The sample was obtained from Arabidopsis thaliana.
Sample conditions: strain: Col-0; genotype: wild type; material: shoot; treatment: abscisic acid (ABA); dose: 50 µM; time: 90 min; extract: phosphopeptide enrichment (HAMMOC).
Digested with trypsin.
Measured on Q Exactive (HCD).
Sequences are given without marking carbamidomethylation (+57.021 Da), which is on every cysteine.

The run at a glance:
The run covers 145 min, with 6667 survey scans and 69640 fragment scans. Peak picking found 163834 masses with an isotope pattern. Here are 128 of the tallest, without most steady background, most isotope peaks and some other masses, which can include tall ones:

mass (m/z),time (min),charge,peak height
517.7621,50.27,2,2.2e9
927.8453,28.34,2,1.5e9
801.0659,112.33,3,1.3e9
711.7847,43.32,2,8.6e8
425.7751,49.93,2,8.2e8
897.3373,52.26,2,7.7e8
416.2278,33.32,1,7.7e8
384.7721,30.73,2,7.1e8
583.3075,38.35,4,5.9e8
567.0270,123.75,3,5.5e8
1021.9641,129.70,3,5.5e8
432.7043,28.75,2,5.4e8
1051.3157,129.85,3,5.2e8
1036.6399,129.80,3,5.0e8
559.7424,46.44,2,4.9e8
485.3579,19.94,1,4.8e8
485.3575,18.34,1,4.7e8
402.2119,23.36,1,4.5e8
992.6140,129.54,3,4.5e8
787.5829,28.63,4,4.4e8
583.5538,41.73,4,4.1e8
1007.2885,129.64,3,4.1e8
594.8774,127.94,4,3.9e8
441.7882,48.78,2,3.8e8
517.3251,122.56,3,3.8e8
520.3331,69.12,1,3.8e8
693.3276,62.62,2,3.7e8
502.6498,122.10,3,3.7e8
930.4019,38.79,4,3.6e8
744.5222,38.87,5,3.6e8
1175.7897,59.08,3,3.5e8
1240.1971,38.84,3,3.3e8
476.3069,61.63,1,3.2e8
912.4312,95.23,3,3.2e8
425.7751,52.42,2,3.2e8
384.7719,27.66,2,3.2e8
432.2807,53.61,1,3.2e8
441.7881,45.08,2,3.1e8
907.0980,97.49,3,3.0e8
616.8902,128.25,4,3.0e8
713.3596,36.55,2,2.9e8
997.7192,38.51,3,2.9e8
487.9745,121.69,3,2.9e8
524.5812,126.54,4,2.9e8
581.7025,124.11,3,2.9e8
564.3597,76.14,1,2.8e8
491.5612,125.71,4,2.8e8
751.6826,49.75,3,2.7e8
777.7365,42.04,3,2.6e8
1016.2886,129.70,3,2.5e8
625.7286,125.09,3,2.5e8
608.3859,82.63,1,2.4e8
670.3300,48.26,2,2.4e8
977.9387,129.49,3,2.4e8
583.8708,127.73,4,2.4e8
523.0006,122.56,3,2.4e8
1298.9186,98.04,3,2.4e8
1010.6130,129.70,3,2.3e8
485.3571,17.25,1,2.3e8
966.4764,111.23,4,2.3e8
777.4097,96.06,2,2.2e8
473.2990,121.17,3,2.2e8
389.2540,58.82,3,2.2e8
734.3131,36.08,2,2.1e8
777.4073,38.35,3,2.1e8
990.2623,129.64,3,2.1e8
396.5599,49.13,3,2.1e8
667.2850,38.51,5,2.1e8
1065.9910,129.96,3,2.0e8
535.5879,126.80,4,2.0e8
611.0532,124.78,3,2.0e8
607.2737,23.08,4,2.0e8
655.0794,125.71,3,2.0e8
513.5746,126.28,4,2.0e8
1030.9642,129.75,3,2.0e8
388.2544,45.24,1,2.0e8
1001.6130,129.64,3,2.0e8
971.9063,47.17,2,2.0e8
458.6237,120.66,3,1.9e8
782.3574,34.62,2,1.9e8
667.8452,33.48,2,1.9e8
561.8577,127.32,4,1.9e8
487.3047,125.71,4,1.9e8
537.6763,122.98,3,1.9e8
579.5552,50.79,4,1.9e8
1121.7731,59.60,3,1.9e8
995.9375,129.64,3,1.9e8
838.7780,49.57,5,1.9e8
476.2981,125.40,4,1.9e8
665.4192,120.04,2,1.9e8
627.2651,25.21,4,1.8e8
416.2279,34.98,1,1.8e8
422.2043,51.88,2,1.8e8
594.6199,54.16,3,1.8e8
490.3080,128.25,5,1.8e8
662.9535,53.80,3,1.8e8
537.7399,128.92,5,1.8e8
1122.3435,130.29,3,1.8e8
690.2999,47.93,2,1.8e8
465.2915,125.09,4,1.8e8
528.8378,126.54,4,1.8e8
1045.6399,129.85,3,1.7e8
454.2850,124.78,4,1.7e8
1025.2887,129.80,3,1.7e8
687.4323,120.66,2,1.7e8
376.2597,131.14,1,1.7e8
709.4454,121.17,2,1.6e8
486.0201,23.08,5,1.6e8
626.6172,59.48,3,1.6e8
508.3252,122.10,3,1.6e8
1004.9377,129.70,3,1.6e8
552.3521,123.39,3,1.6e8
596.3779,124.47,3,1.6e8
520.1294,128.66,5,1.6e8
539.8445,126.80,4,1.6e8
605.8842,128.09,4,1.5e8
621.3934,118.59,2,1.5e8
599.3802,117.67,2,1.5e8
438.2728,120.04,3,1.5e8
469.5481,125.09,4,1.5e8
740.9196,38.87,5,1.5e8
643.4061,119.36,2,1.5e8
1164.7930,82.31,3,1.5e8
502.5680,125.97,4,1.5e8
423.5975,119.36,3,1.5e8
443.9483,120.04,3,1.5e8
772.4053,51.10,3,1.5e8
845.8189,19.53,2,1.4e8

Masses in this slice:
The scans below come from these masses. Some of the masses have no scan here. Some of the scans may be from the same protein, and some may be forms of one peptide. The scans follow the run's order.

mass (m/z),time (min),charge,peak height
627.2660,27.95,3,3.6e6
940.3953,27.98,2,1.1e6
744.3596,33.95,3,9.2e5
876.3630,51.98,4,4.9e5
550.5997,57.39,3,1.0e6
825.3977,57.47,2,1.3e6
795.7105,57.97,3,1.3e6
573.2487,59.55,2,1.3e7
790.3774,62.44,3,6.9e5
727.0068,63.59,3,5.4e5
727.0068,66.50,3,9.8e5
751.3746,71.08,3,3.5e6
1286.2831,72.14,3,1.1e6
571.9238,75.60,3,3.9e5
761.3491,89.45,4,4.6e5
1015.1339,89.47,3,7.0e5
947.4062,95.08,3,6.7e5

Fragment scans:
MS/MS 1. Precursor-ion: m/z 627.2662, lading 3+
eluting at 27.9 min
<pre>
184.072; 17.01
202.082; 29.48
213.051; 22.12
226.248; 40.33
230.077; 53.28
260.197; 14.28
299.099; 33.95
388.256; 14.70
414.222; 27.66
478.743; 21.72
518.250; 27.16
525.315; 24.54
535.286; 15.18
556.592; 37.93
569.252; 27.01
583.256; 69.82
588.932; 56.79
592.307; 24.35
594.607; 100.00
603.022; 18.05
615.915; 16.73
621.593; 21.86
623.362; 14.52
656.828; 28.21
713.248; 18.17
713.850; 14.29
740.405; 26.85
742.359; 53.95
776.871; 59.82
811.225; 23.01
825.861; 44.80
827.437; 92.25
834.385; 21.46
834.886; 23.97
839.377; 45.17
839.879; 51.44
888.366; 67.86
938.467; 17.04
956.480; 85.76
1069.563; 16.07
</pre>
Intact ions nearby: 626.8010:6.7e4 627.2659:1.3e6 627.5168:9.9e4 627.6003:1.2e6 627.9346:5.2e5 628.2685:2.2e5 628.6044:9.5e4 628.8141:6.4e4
Top candidate: NDS(ph)GNENIESSQHQLK - confident
Labelled peaks: y2 at 260.197 | y3 at 388.256 | y4 at 525.315 | y6 at 740.405 | y7 at 827.437 | y7^2 at 414.222 | y8 at 956.480 | y8^2 at 478.743 | y9 at 1069.563 | y9^2 at 535.286 | y10^2 at 592.307 | y11^2 at 656.828 | y12^2 at 713.850 | y13^2 at 742.359 | y14^2 at 825.861 | b2 at 230.077 | b7 at 811.225 | y8-H2O at 938.467 | y14-H3PO4^2 at 776.871 | y15-H3PO4^2 at 834.385 | b2-NH3 at 213.051 | b3-H3PO4 at 299.099 | b7-H3PO4 at 713.248 | a2 at 202.082 | prec-H3PO4^3 at 594.607 | prec-NH3^3 at 621.593 | y15-H3PO4^2 M+1 at 834.886

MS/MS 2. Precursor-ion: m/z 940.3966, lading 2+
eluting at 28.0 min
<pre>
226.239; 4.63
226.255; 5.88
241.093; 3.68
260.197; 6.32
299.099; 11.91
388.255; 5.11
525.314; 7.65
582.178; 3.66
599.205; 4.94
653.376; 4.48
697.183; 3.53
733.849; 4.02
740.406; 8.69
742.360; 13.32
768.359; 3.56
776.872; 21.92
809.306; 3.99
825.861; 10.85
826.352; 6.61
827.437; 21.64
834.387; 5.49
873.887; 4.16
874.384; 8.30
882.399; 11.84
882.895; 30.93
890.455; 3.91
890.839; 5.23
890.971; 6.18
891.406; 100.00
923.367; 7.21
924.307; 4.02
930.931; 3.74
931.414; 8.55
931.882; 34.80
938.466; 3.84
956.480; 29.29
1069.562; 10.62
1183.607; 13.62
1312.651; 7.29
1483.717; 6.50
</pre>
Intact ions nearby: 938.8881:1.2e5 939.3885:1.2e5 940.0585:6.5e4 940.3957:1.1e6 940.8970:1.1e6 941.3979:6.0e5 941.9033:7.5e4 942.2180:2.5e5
Same neutral mass as scan 1, at another charge and at about the same time. The peaks in common include that scan's y3, y4, y6, y7, y8, y9, y13^2 and y14^2.
Top candidate: NDS(ph)GNENIESSQHQLK - confident
Labelled peaks: y2 at 260.197 | y3 at 388.255 | y4 at 525.314 | y5 at 653.376 | y6 at 740.406 | y7 at 827.437 | y8 at 956.480 | y9 at 1069.562 | y10 at 1183.607 | y11 at 1312.651 | y13 at 1483.717 | y13^2 at 742.360 | y14^2 at 825.861 | b6 at 697.183 | b8 at 924.307 | y8-H2O at 938.466 | y13-NH3^2 at 733.849 | y14-H3PO4^2 at 776.872 | y15-H3PO4^2 at 834.387 | b3-H3PO4 at 299.099 | b6-H3PO4 at 599.205 | prec-H3PO4^2 at 891.406 | prec-NH3^2 at 931.882

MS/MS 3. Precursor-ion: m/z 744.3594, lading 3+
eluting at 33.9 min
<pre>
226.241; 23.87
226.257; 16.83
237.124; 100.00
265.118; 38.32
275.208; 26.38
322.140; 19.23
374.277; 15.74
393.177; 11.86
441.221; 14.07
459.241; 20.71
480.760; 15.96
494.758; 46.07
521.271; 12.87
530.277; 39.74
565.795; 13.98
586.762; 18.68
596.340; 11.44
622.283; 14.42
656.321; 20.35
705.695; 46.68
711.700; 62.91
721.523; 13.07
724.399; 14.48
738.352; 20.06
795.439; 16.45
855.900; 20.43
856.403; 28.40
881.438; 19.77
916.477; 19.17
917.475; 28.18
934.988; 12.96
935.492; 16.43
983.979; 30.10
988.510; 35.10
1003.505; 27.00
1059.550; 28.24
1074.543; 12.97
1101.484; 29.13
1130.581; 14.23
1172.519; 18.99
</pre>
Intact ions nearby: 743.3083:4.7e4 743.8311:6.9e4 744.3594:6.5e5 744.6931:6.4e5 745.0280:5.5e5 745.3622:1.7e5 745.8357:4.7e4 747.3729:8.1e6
Top candidate: TYGAKPIEGAAASSS(ph)QEEVKK - leaning; TYGAKPIEGAAASS(ph)SQEEVKK - doubtful
The fragments leave the site open.
Labelled peaks under the best match: y2 at 275.208 | y3 at 374.277 | y9 at 1101.484 | y10 at 1172.519 | y10^2 at 586.762 | y11^2 at 622.283 | y16^2 at 855.900 | y19^2 at 983.979 | y19^3 at 656.321 | b2 at 265.118 | b3 at 322.140 | b4 at 393.177 | b5 at 521.271 | b9 at 917.475 | b9^2 at 459.241 | b10 at 988.510 | b10^2 at 494.758 | b11 at 1059.550 | b11^2 at 530.277 | b12 at 1130.581 | b12^2 at 565.795 | y8-H3PO4 at 916.477 | y9-H3PO4 at 1003.505 | y10-H3PO4 at 1074.543 | y19-H3PO4^2 at 934.988 | a2 at 237.124 | prec-H3PO4^3 at 711.700 | prec-H2O^3 at 738.352 | y16^2 M+1 at 856.403 | y19-H3PO4^2 M+1 at 935.492

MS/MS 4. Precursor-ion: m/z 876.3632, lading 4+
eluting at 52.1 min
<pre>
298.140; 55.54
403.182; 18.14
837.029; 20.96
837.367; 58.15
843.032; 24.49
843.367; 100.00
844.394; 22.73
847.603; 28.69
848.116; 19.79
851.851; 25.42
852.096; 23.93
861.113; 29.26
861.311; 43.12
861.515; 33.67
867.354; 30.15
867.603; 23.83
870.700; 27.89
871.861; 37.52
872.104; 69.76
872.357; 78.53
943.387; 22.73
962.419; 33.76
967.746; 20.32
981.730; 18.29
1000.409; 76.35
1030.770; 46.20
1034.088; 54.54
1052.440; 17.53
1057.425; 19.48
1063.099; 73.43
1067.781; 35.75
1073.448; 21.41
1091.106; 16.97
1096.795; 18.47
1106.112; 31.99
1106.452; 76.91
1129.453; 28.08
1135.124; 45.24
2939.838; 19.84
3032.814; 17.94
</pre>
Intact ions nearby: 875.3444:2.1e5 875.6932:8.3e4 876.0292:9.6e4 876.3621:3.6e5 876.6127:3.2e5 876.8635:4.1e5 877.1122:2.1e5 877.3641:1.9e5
Top candidate: VSESTGNYEEDM(ox)EIHEVHVNDAETSS(ph)QNQK - doubtful; VSESTGNYEEDM(ox)EIHEVHVNDAETS(ph)SQNQK - doubtful; VSESTGNYEEDM(ox)EIHEVHVNDAET(ph)SSQNQK - doubtful
The fragments leave the site open.
Labelled peaks under the best match: y7 at 872.357 | y23^3 at 943.387 | y25^3 at 1000.409 | y26^3 at 1034.088 | y27^3 at 1063.099 | y28^3 at 1106.112 | y29^3 at 1135.124 | b4 at 403.182 | b3-H2O at 298.140 | prec-H2O^4 at 871.861 | prec-NH3^4 at 872.104 | y28^3 M+1 at 1106.452

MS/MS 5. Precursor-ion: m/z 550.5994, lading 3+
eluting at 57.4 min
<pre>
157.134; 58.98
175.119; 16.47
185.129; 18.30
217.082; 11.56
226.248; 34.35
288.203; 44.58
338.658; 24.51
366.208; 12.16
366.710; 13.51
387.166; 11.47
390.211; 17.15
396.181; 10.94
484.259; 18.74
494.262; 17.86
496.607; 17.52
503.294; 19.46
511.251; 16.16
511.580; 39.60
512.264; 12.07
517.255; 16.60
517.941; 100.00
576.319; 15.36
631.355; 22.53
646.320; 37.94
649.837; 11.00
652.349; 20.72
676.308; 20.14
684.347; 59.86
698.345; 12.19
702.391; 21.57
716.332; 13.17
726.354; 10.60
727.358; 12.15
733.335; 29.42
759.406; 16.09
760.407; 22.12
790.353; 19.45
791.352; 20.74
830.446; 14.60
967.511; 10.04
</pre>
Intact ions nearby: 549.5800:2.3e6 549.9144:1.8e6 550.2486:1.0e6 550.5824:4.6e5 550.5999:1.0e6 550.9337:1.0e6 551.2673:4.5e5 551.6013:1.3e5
Top candidate: ALS(ph)M(ox)AIHQAQLSQR - confident
Labelled peaks: y1 at 175.119 | y3 at 390.211 | y4 at 503.294 | y5 at 631.355 | y6 at 702.391 | y7 at 830.446 | y8 at 967.511 | y8^2 at 484.259 | y10^2 at 576.319 | y11^2 at 649.837 | y12^2 at 733.335 | b2 at 185.129 | y12-H3PO4^2 at 684.347 | a2 at 157.134 | prec-H3PO4^3 at 517.941

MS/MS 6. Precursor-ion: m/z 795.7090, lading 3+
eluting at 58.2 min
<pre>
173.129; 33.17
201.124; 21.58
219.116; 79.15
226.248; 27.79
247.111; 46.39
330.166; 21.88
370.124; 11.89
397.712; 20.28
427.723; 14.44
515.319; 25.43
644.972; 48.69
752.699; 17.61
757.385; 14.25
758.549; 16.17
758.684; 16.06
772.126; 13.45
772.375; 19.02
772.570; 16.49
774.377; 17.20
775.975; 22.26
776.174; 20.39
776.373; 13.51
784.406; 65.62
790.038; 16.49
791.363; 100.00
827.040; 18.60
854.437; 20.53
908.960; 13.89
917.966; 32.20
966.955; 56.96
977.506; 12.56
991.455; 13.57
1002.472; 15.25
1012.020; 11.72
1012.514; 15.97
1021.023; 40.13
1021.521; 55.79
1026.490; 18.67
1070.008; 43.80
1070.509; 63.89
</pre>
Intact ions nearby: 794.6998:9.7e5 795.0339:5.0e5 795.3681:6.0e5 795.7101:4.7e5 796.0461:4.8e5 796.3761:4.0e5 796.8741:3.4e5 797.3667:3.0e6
Top candidate: M(ox)VSGSS(ph)SLREQVEQQQPLSAK - doubtful; M(ox)VSGSSS(ph)LREQVEQQQPLSAK - doubtful; M(ox)VSGS(ph)SSLREQVEQQQPLSAK - doubtful; M(ox)VSGSSSLREQVEQQQPLS(ph)AK - doubtful
The fragments leave the site open.
Labelled peaks under the best match: y5 at 515.319 | y18^2 at 1026.490 | y19^2 at 1070.008 | b2 at 247.111 | y2-NH3 at 201.124 | y18-H3PO4^2 at 977.506 | y19-H3PO4^2 at 1021.023 | a2 at 219.116 | prec-CH4SO^3 at 774.377 | prec-NH3^3 at 790.038 | y19-H3PO4^2 M+1 at 1021.521 | y19^2 M+1 at 1070.509

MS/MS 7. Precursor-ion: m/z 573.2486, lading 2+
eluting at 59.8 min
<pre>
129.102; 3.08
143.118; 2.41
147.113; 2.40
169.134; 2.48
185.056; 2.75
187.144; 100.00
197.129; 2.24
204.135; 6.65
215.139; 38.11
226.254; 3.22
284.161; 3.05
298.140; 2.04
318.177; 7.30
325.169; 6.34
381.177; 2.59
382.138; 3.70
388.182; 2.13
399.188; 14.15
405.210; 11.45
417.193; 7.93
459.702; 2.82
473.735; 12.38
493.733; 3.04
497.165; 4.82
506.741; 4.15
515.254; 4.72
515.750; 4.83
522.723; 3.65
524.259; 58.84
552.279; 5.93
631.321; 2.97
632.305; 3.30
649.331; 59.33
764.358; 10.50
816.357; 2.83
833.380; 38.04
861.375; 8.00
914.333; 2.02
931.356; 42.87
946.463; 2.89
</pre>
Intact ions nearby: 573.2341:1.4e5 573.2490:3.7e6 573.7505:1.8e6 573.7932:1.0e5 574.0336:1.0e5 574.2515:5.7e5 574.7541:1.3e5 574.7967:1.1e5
Top candidate: TLS(ph)DPFSNGK - confident
Labelled peaks: y1 at 147.113 | y2 at 204.135 | y3 at 318.177 | y4 at 405.210 | y5 at 552.279 | y6 at 649.331 | y6^2 at 325.169 | y7 at 764.358 | y8 at 931.356 | y9^2 at 522.723 | b2 at 215.139 | b3 at 382.138 | b4 at 497.165 | y1-H2O at 129.102 | y4-NH3 at 388.182 | y6-H2O at 631.321 | y6-NH3 at 632.305 | y8-H3PO4 at 833.380 | y8-NH3 at 914.333 | y8-H3PO4^2 at 417.193 | y9-H3PO4 at 946.463 | y9-H3PO4^2 at 473.735 | b2-H2O at 197.129 | b3-H3PO4 at 284.161 | b4-H3PO4 at 399.188 | a2 at 187.144 | prec-H3PO4^2 at 524.259

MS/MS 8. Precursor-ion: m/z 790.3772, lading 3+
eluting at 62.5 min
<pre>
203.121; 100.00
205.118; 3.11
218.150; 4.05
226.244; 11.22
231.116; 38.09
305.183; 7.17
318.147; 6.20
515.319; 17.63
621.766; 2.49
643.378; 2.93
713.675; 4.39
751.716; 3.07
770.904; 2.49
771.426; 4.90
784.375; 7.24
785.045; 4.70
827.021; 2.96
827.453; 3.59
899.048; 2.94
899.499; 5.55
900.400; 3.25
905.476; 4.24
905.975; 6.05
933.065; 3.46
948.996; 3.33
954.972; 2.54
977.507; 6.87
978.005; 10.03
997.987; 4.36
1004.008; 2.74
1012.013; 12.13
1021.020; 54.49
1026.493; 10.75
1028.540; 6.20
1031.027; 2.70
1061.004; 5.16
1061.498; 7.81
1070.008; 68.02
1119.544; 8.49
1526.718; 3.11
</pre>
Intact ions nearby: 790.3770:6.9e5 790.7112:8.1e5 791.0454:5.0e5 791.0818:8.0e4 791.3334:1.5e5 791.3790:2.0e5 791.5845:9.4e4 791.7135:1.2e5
Top candidate: MVSGSS(ph)SLREQVEQQQPLSAK - tentative; MVSGSSS(ph)LREQVEQQQPLSAK - tentative
The fragments leave the site open.
Labelled peaks under the best match: y2 at 218.150 | y3 at 305.183 | y5 at 515.319 | y6 at 643.378 | y8 at 899.499 | y9 at 1028.540 | y13^2 at 770.904 | y14^2 at 827.453 | y17^2 at 997.987 | y18^2 at 1026.493 | y19^2 at 1070.008 | y19^3 at 713.675 | y20^2 at 1119.544 | b2 at 231.116 | b3 at 318.147 | b11^2 at 621.766 | y16-H3PO4^2 at 905.476 | y17-H3PO4^2 at 948.996 | y18-H3PO4^2 at 977.507 | y19-H3PO4^2 at 1021.020 | y19-H2O^2 at 1061.004 | y19-NH3^2 at 1061.498 | a2 at 203.121 | prec-H2O^3 at 784.375 | y16-H3PO4^2 M+1 at 905.975 | y18-H3PO4^2 M+1 at 978.005

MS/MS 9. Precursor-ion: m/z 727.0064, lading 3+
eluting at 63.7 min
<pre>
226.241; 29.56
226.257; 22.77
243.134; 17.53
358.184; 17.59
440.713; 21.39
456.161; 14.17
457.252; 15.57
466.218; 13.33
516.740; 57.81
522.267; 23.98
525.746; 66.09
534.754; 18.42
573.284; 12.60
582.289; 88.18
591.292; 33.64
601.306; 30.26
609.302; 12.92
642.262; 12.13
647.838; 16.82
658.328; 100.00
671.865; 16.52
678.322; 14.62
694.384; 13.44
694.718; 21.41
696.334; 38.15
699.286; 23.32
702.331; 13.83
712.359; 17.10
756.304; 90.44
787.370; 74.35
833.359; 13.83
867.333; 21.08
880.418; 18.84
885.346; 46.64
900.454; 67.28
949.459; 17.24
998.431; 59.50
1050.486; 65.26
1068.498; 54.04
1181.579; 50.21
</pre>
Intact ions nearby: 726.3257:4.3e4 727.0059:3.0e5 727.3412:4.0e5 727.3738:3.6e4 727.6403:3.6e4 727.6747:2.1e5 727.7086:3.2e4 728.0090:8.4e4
Top candidate: HEGVVSSPSSTILEGGSVS(ph)NR - confident
Labelled peaks: y3 at 456.161 | y5 at 642.262 | y6 at 699.286 | y7 at 756.304 | y8 at 885.346 | y9 at 998.431 | b5 at 522.267 | b6 at 609.302 | b7 at 696.334 | b9 at 880.418 | b9^2 at 440.713 | b11 at 1068.498 | b11^2 at 534.754 | b12 at 1181.579 | b12^2 at 591.292 | b13^2 at 647.838 | b14^2 at 712.359 | y3-H3PO4 at 358.184 | y4-H3PO4 at 457.252 | y6-H3PO4 at 601.306 | y7-H3PO4 at 658.328 | y8-H3PO4 at 787.370 | y8-H2O at 867.333 | y9-H3PO4 at 900.454 | b7-H2O at 678.322 | b11-H2O at 1050.486 | b11-H2O^2 at 525.746 | b12-H2O^2 at 582.289 | internal-LE at 243.134

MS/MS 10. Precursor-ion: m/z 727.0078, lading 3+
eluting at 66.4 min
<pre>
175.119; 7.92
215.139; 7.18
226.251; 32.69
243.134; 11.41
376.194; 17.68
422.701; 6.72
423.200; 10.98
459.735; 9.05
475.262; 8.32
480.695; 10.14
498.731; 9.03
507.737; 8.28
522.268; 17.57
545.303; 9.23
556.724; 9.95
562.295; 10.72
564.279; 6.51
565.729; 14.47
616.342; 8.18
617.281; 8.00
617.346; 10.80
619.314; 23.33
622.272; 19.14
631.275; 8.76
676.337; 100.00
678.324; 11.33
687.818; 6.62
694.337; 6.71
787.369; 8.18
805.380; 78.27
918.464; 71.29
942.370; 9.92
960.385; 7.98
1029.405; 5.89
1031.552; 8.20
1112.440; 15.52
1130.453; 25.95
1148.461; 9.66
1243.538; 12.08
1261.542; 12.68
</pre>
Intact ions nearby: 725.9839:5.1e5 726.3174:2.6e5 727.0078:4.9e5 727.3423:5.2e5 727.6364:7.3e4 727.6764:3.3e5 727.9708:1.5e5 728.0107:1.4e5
Top candidate: HEGVVSS(ph)PSSTILEGGSVSNR - leaning; HEGVVS(ph)SPSSTILEGGSVSNR - doubtful
The fragments leave the site open.
Labelled peaks under the best match: y1 at 175.119 | y3 at 376.194 | y4 at 475.262 | y5 at 562.295 | y6 at 619.314 | y7 at 676.337 | y8 at 805.380 | y9 at 918.464 | y9^2 at 459.735 | y10 at 1031.552 | b4 at 423.200 | b5 at 522.268 | b9 at 960.385 | b9^2 at 480.695 | b11 at 1148.461 | b12 at 1261.542 | b12^2 at 631.275 | b13^2 at 687.818 | y8-H2O at 787.369 | b7-H3PO4 at 678.324 | b9-H2O at 942.370 | b10-H2O at 1029.405 | b11-H2O at 1130.453 | b11-H2O^2 at 565.729 | b12-H2O at 1243.538 | b12-H2O^2 at 622.272 | internal-TI at 215.139 | internal-LE at 243.134

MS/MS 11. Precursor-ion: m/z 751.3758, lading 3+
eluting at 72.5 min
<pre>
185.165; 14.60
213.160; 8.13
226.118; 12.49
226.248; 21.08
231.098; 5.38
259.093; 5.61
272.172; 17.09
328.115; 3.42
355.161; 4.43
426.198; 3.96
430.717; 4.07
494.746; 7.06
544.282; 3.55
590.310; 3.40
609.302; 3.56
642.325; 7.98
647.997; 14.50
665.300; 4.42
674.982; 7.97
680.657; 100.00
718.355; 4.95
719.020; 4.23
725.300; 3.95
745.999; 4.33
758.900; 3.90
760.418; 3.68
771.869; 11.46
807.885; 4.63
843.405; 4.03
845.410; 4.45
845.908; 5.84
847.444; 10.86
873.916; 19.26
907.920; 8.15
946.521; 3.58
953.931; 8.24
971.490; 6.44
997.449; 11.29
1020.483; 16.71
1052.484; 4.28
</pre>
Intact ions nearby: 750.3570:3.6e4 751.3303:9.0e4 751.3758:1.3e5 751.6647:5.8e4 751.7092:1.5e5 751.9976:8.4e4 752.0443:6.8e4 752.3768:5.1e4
Top candidate: VLPQEAPSLHQVEVGQTS(ph)PR - fairly confident
Labelled peaks: y2 at 272.172 | y6 at 725.300 | y9 at 1052.484 | y14^2 at 807.885 | y15^2 at 843.405 | y16^2 at 907.920 | y18^2 at 1020.483 | y18^3 at 680.657 | y19^3 at 718.355 | b2 at 213.160 | y14-H3PO4^2 at 758.900 | y18-H3PO4^2 at 971.490 | a2 at 185.165 | internal-PQE at 355.161 | internal-PQEA at 426.198

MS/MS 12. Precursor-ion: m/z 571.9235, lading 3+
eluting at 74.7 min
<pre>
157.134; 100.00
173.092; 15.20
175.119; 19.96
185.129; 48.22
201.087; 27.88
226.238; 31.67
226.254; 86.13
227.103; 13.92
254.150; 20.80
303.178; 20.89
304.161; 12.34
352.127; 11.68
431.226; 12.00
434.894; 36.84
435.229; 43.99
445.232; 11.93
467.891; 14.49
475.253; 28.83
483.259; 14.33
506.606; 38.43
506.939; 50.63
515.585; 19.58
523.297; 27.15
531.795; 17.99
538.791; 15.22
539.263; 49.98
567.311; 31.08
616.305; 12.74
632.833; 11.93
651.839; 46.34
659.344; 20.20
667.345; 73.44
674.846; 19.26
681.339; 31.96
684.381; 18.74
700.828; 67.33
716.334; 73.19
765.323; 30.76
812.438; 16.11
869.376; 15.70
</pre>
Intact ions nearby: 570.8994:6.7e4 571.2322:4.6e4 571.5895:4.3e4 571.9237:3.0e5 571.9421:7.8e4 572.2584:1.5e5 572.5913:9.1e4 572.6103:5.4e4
Compared with scan 5, the neutral mass is about 63.97 Da heavier. Shared peaks include that scan's b2 and y1. Moved by the same mass, divided by the ion's charge: scan 5's y12^2 to 765.323.
Top candidate: ALS(ph)MAIHQAQLS(ph)QR - confident
Labelled peaks: y1 at 175.119 | y2 at 303.178 | y10^2 at 616.305 | y12^2 at 765.323 | b2 at 185.129 | b3 at 352.127 | y6-H3PO4 at 684.381 | y7-H3PO4 at 812.438 | y8-H3PO4^2 at 475.253 | y9-H3PO4^2 at 531.795 | y10-H3PO4^2 at 567.311 | y11-H3PO4^2 at 632.833 | y12-H3PO4^2 at 716.334 | b3-H3PO4 at 254.150 | a2 at 157.134 | prec-H3PO4^3 at 539.263

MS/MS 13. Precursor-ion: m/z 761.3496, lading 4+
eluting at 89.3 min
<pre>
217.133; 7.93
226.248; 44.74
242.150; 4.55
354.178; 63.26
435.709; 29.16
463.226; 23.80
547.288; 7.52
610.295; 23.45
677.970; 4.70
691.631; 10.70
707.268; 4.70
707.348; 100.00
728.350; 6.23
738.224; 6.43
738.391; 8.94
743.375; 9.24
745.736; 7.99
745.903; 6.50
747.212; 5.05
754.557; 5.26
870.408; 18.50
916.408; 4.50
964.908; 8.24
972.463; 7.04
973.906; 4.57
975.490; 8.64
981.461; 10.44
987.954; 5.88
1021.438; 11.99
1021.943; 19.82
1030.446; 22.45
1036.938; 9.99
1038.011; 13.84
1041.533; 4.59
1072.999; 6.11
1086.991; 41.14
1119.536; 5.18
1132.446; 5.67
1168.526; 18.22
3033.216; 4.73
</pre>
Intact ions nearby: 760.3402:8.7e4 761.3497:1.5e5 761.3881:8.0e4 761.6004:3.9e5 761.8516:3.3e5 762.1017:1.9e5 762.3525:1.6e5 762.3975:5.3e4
Top candidate: SNSVTNS(ph)PHQPPHPDPSSLIYPFGSSGR - tentative; SNS(ph)VTNSPHQPPHPDPSSLIYPFGSSGR - doubtful; SNSVT(ph)NSPHQPPHPDPSSLIYPFGSSGR - doubtful; S(ph)NSVTNSPHQPPHPDPSSLIYPFGSSGR - doubtful
The fragments leave the site open.
Labelled peaks under the best match: y5 at 463.226 | y6 at 610.295 | y7 at 707.348 | y7^2 at 354.178 | y8 at 870.408 | y8^2 at 435.709 | b10 at 1132.446 | b18^2 at 973.906 | b19^2 at 1030.446 | b20^2 at 1086.991 | b21^2 at 1168.526 | b18-H2O^2 at 964.908 | b19-H3PO4^2 at 981.461 | b19-H2O^2 at 1021.438 | b19-NH3^2 at 1021.943 | b20-H3PO4^2 at 1038.011 | b21-H3PO4^2 at 1119.536

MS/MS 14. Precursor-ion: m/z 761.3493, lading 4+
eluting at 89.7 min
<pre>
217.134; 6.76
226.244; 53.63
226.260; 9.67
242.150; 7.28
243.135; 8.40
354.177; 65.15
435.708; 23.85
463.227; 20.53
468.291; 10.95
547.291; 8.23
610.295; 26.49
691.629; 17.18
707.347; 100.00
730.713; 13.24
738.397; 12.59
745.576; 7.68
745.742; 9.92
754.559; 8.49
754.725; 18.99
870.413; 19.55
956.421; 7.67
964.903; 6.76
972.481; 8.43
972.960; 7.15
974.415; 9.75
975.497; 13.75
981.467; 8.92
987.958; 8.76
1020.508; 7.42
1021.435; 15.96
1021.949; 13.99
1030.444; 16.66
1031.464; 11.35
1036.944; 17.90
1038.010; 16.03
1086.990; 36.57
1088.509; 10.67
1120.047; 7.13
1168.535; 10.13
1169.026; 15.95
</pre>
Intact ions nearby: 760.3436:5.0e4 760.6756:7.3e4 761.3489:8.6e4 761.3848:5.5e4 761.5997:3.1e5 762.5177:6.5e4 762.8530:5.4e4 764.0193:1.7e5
Top candidate: SNSVTNS(ph)PHQPPHPDPSSLIYPFGSSGR - doubtful; SNS(ph)VTNSPHQPPHPDPSSLIYPFGSSGR - doubtful; SNSVTNSPHQPPHPDPS(ph)SLIYPFGSSGR - doubtful; S(ph)NSVTNSPHQPPHPDPSSLIYPFGSSGR - doubtful
The fragments leave the site open.
Labelled peaks under the best match: y5 at 463.227 | y6 at 610.295 | y7 at 707.347 | y7^2 at 354.177 | y8 at 870.413 | y8^2 at 435.708 | b19^2 at 1030.444 | b20^2 at 1086.990 | b18-H2O^2 at 964.903 | b19-H3PO4^2 at 981.467 | b19-H2O^2 at 1021.435 | b20-H3PO4^2 at 1038.010

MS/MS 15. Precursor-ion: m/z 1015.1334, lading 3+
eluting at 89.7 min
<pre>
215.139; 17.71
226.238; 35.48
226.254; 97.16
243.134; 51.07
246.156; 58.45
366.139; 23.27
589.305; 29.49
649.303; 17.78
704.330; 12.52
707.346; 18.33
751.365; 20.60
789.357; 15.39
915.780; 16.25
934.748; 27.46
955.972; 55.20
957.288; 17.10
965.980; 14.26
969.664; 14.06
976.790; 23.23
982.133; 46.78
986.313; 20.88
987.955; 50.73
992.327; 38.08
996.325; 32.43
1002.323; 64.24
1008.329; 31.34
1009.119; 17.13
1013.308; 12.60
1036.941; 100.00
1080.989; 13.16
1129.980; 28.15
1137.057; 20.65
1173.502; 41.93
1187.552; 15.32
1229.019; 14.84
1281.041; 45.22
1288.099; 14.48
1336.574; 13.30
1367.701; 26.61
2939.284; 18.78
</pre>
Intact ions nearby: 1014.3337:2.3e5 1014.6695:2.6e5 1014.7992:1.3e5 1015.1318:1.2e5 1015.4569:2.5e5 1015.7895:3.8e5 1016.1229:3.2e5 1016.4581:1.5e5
Top candidate: S(ph)NSVTNSPHQPPHPDPSSLIYPFGSSGR picked at isotope +1 - tentative; SNS(ph)VTNSPHQPPHPDPSSLIYPFGSSGR picked at isotope +1 - doubtful
The fragments leave the site open.
Labelled peaks under the best match: y7 at 707.346 | y13 at 1367.701 | y18^2 at 955.972 | y21^2 at 1137.057 | b15-H3PO4^2 at 789.357 | prec-H3PO4^3 at 982.133 | prec-NH3^3 at 1009.119

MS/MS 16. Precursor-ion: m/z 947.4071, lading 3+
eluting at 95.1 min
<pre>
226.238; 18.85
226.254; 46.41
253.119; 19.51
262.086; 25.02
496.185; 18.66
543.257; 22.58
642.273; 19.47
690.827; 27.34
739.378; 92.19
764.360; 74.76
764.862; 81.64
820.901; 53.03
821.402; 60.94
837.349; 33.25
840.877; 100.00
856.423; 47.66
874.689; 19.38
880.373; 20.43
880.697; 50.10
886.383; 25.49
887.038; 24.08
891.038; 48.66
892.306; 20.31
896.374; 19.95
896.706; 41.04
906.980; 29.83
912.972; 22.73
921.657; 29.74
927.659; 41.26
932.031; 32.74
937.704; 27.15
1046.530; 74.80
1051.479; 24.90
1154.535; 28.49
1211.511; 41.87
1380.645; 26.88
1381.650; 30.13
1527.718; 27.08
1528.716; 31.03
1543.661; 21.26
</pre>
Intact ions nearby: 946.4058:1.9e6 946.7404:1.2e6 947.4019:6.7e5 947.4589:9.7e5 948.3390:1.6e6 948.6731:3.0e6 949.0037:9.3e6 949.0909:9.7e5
Top candidate: NM(ox)YAFSTTTYTGFQCTIDEETSEK - fairly confident
Labelled peaks: y7 at 837.349 | y9 at 1051.479 | y10 at 1211.511 | y13 at 1543.661 | b2 at 262.086 | b4 at 496.185

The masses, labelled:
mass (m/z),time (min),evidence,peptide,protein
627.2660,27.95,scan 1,NDS(ph)GNENIESSQHQLK,TADA
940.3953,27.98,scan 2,NDS(ph)GNENIESSQHQLK,TADA
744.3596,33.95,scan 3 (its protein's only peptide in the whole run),TYGAKPIEGAAASSS(ph)QEEVKK (site uncertain),Signal recognition particle subunit SRP72 (Q9FXD4) (rests on one peptide)
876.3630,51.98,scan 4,VSESTGNYEEDM(ox)EIHEVHVNDAETSS(ph)QNQK (only a guess),"TADA, if the peptide is right"
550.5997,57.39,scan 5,ALS(ph)M(ox)AIHQAQLSQR,Methylesterase (A0A178WAB1)
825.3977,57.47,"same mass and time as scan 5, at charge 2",ALS(ph)M(ox)AIHQAQLSQR,Methylesterase (A0A178WAB1)
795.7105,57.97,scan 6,M(ox)VSGSS(ph)SLREQVEQQQPLSAK (only a guess),"TADA, if the peptide is right"
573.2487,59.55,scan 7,TLS(ph)DPFSNGK,Methylesterase (A0A178WAB1)
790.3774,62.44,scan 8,MVSGSS(ph)SLREQVEQQQPLSAK (site uncertain),TADA
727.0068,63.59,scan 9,HEGVVSSPSSTILEGGSVS(ph)NR,TADA
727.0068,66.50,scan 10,HEGVVSS(ph)PSSTILEGGSVSNR (site uncertain),TADA
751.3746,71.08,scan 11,VLPQEAPSLHQVEVGQTS(ph)PR,TADA
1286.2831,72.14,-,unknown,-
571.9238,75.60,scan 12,ALS(ph)MAIHQAQLS(ph)QR,Methylesterase (A0A178WAB1)
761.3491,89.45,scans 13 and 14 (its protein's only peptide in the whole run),SNSVTNS(ph)PHQPPHPDPSSLIYPFGSSGR (site uncertain),Uncharacterized protein At2g32840 (O50068) (rests on one peptide)
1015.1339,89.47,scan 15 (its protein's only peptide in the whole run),S(ph)NSVTNSPHQPPHPDPSSLIYPFGSSGR picked at isotope +1 (uncertain),"Uncharacterized protein At2g32840 (O50068), if the peptide is right (rests on one peptide)"
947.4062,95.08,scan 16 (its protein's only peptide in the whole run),NM(ox)YAFSTTTYTGFQCTIDEETSEK,MORF9 (rests on one peptide)

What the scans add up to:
- Scans 1, 2, 8, 9, 10 and 11: 4 peptides of tRNA(adenine(34)) deaminase, chloroplastic (TADA, Q9S7I0). These scans cover residues 416-431, 882-901, 919-939 and 1043-1063 of its 1307 residues. Scans 4 and 6 may belong here too.
- Scans 5, 7 and 12: 2 peptides of Methylesterase (AXX17_At1g34790, A0A178WAB1). These scans cover residues 43-56 and 74-83 of its 347 residues.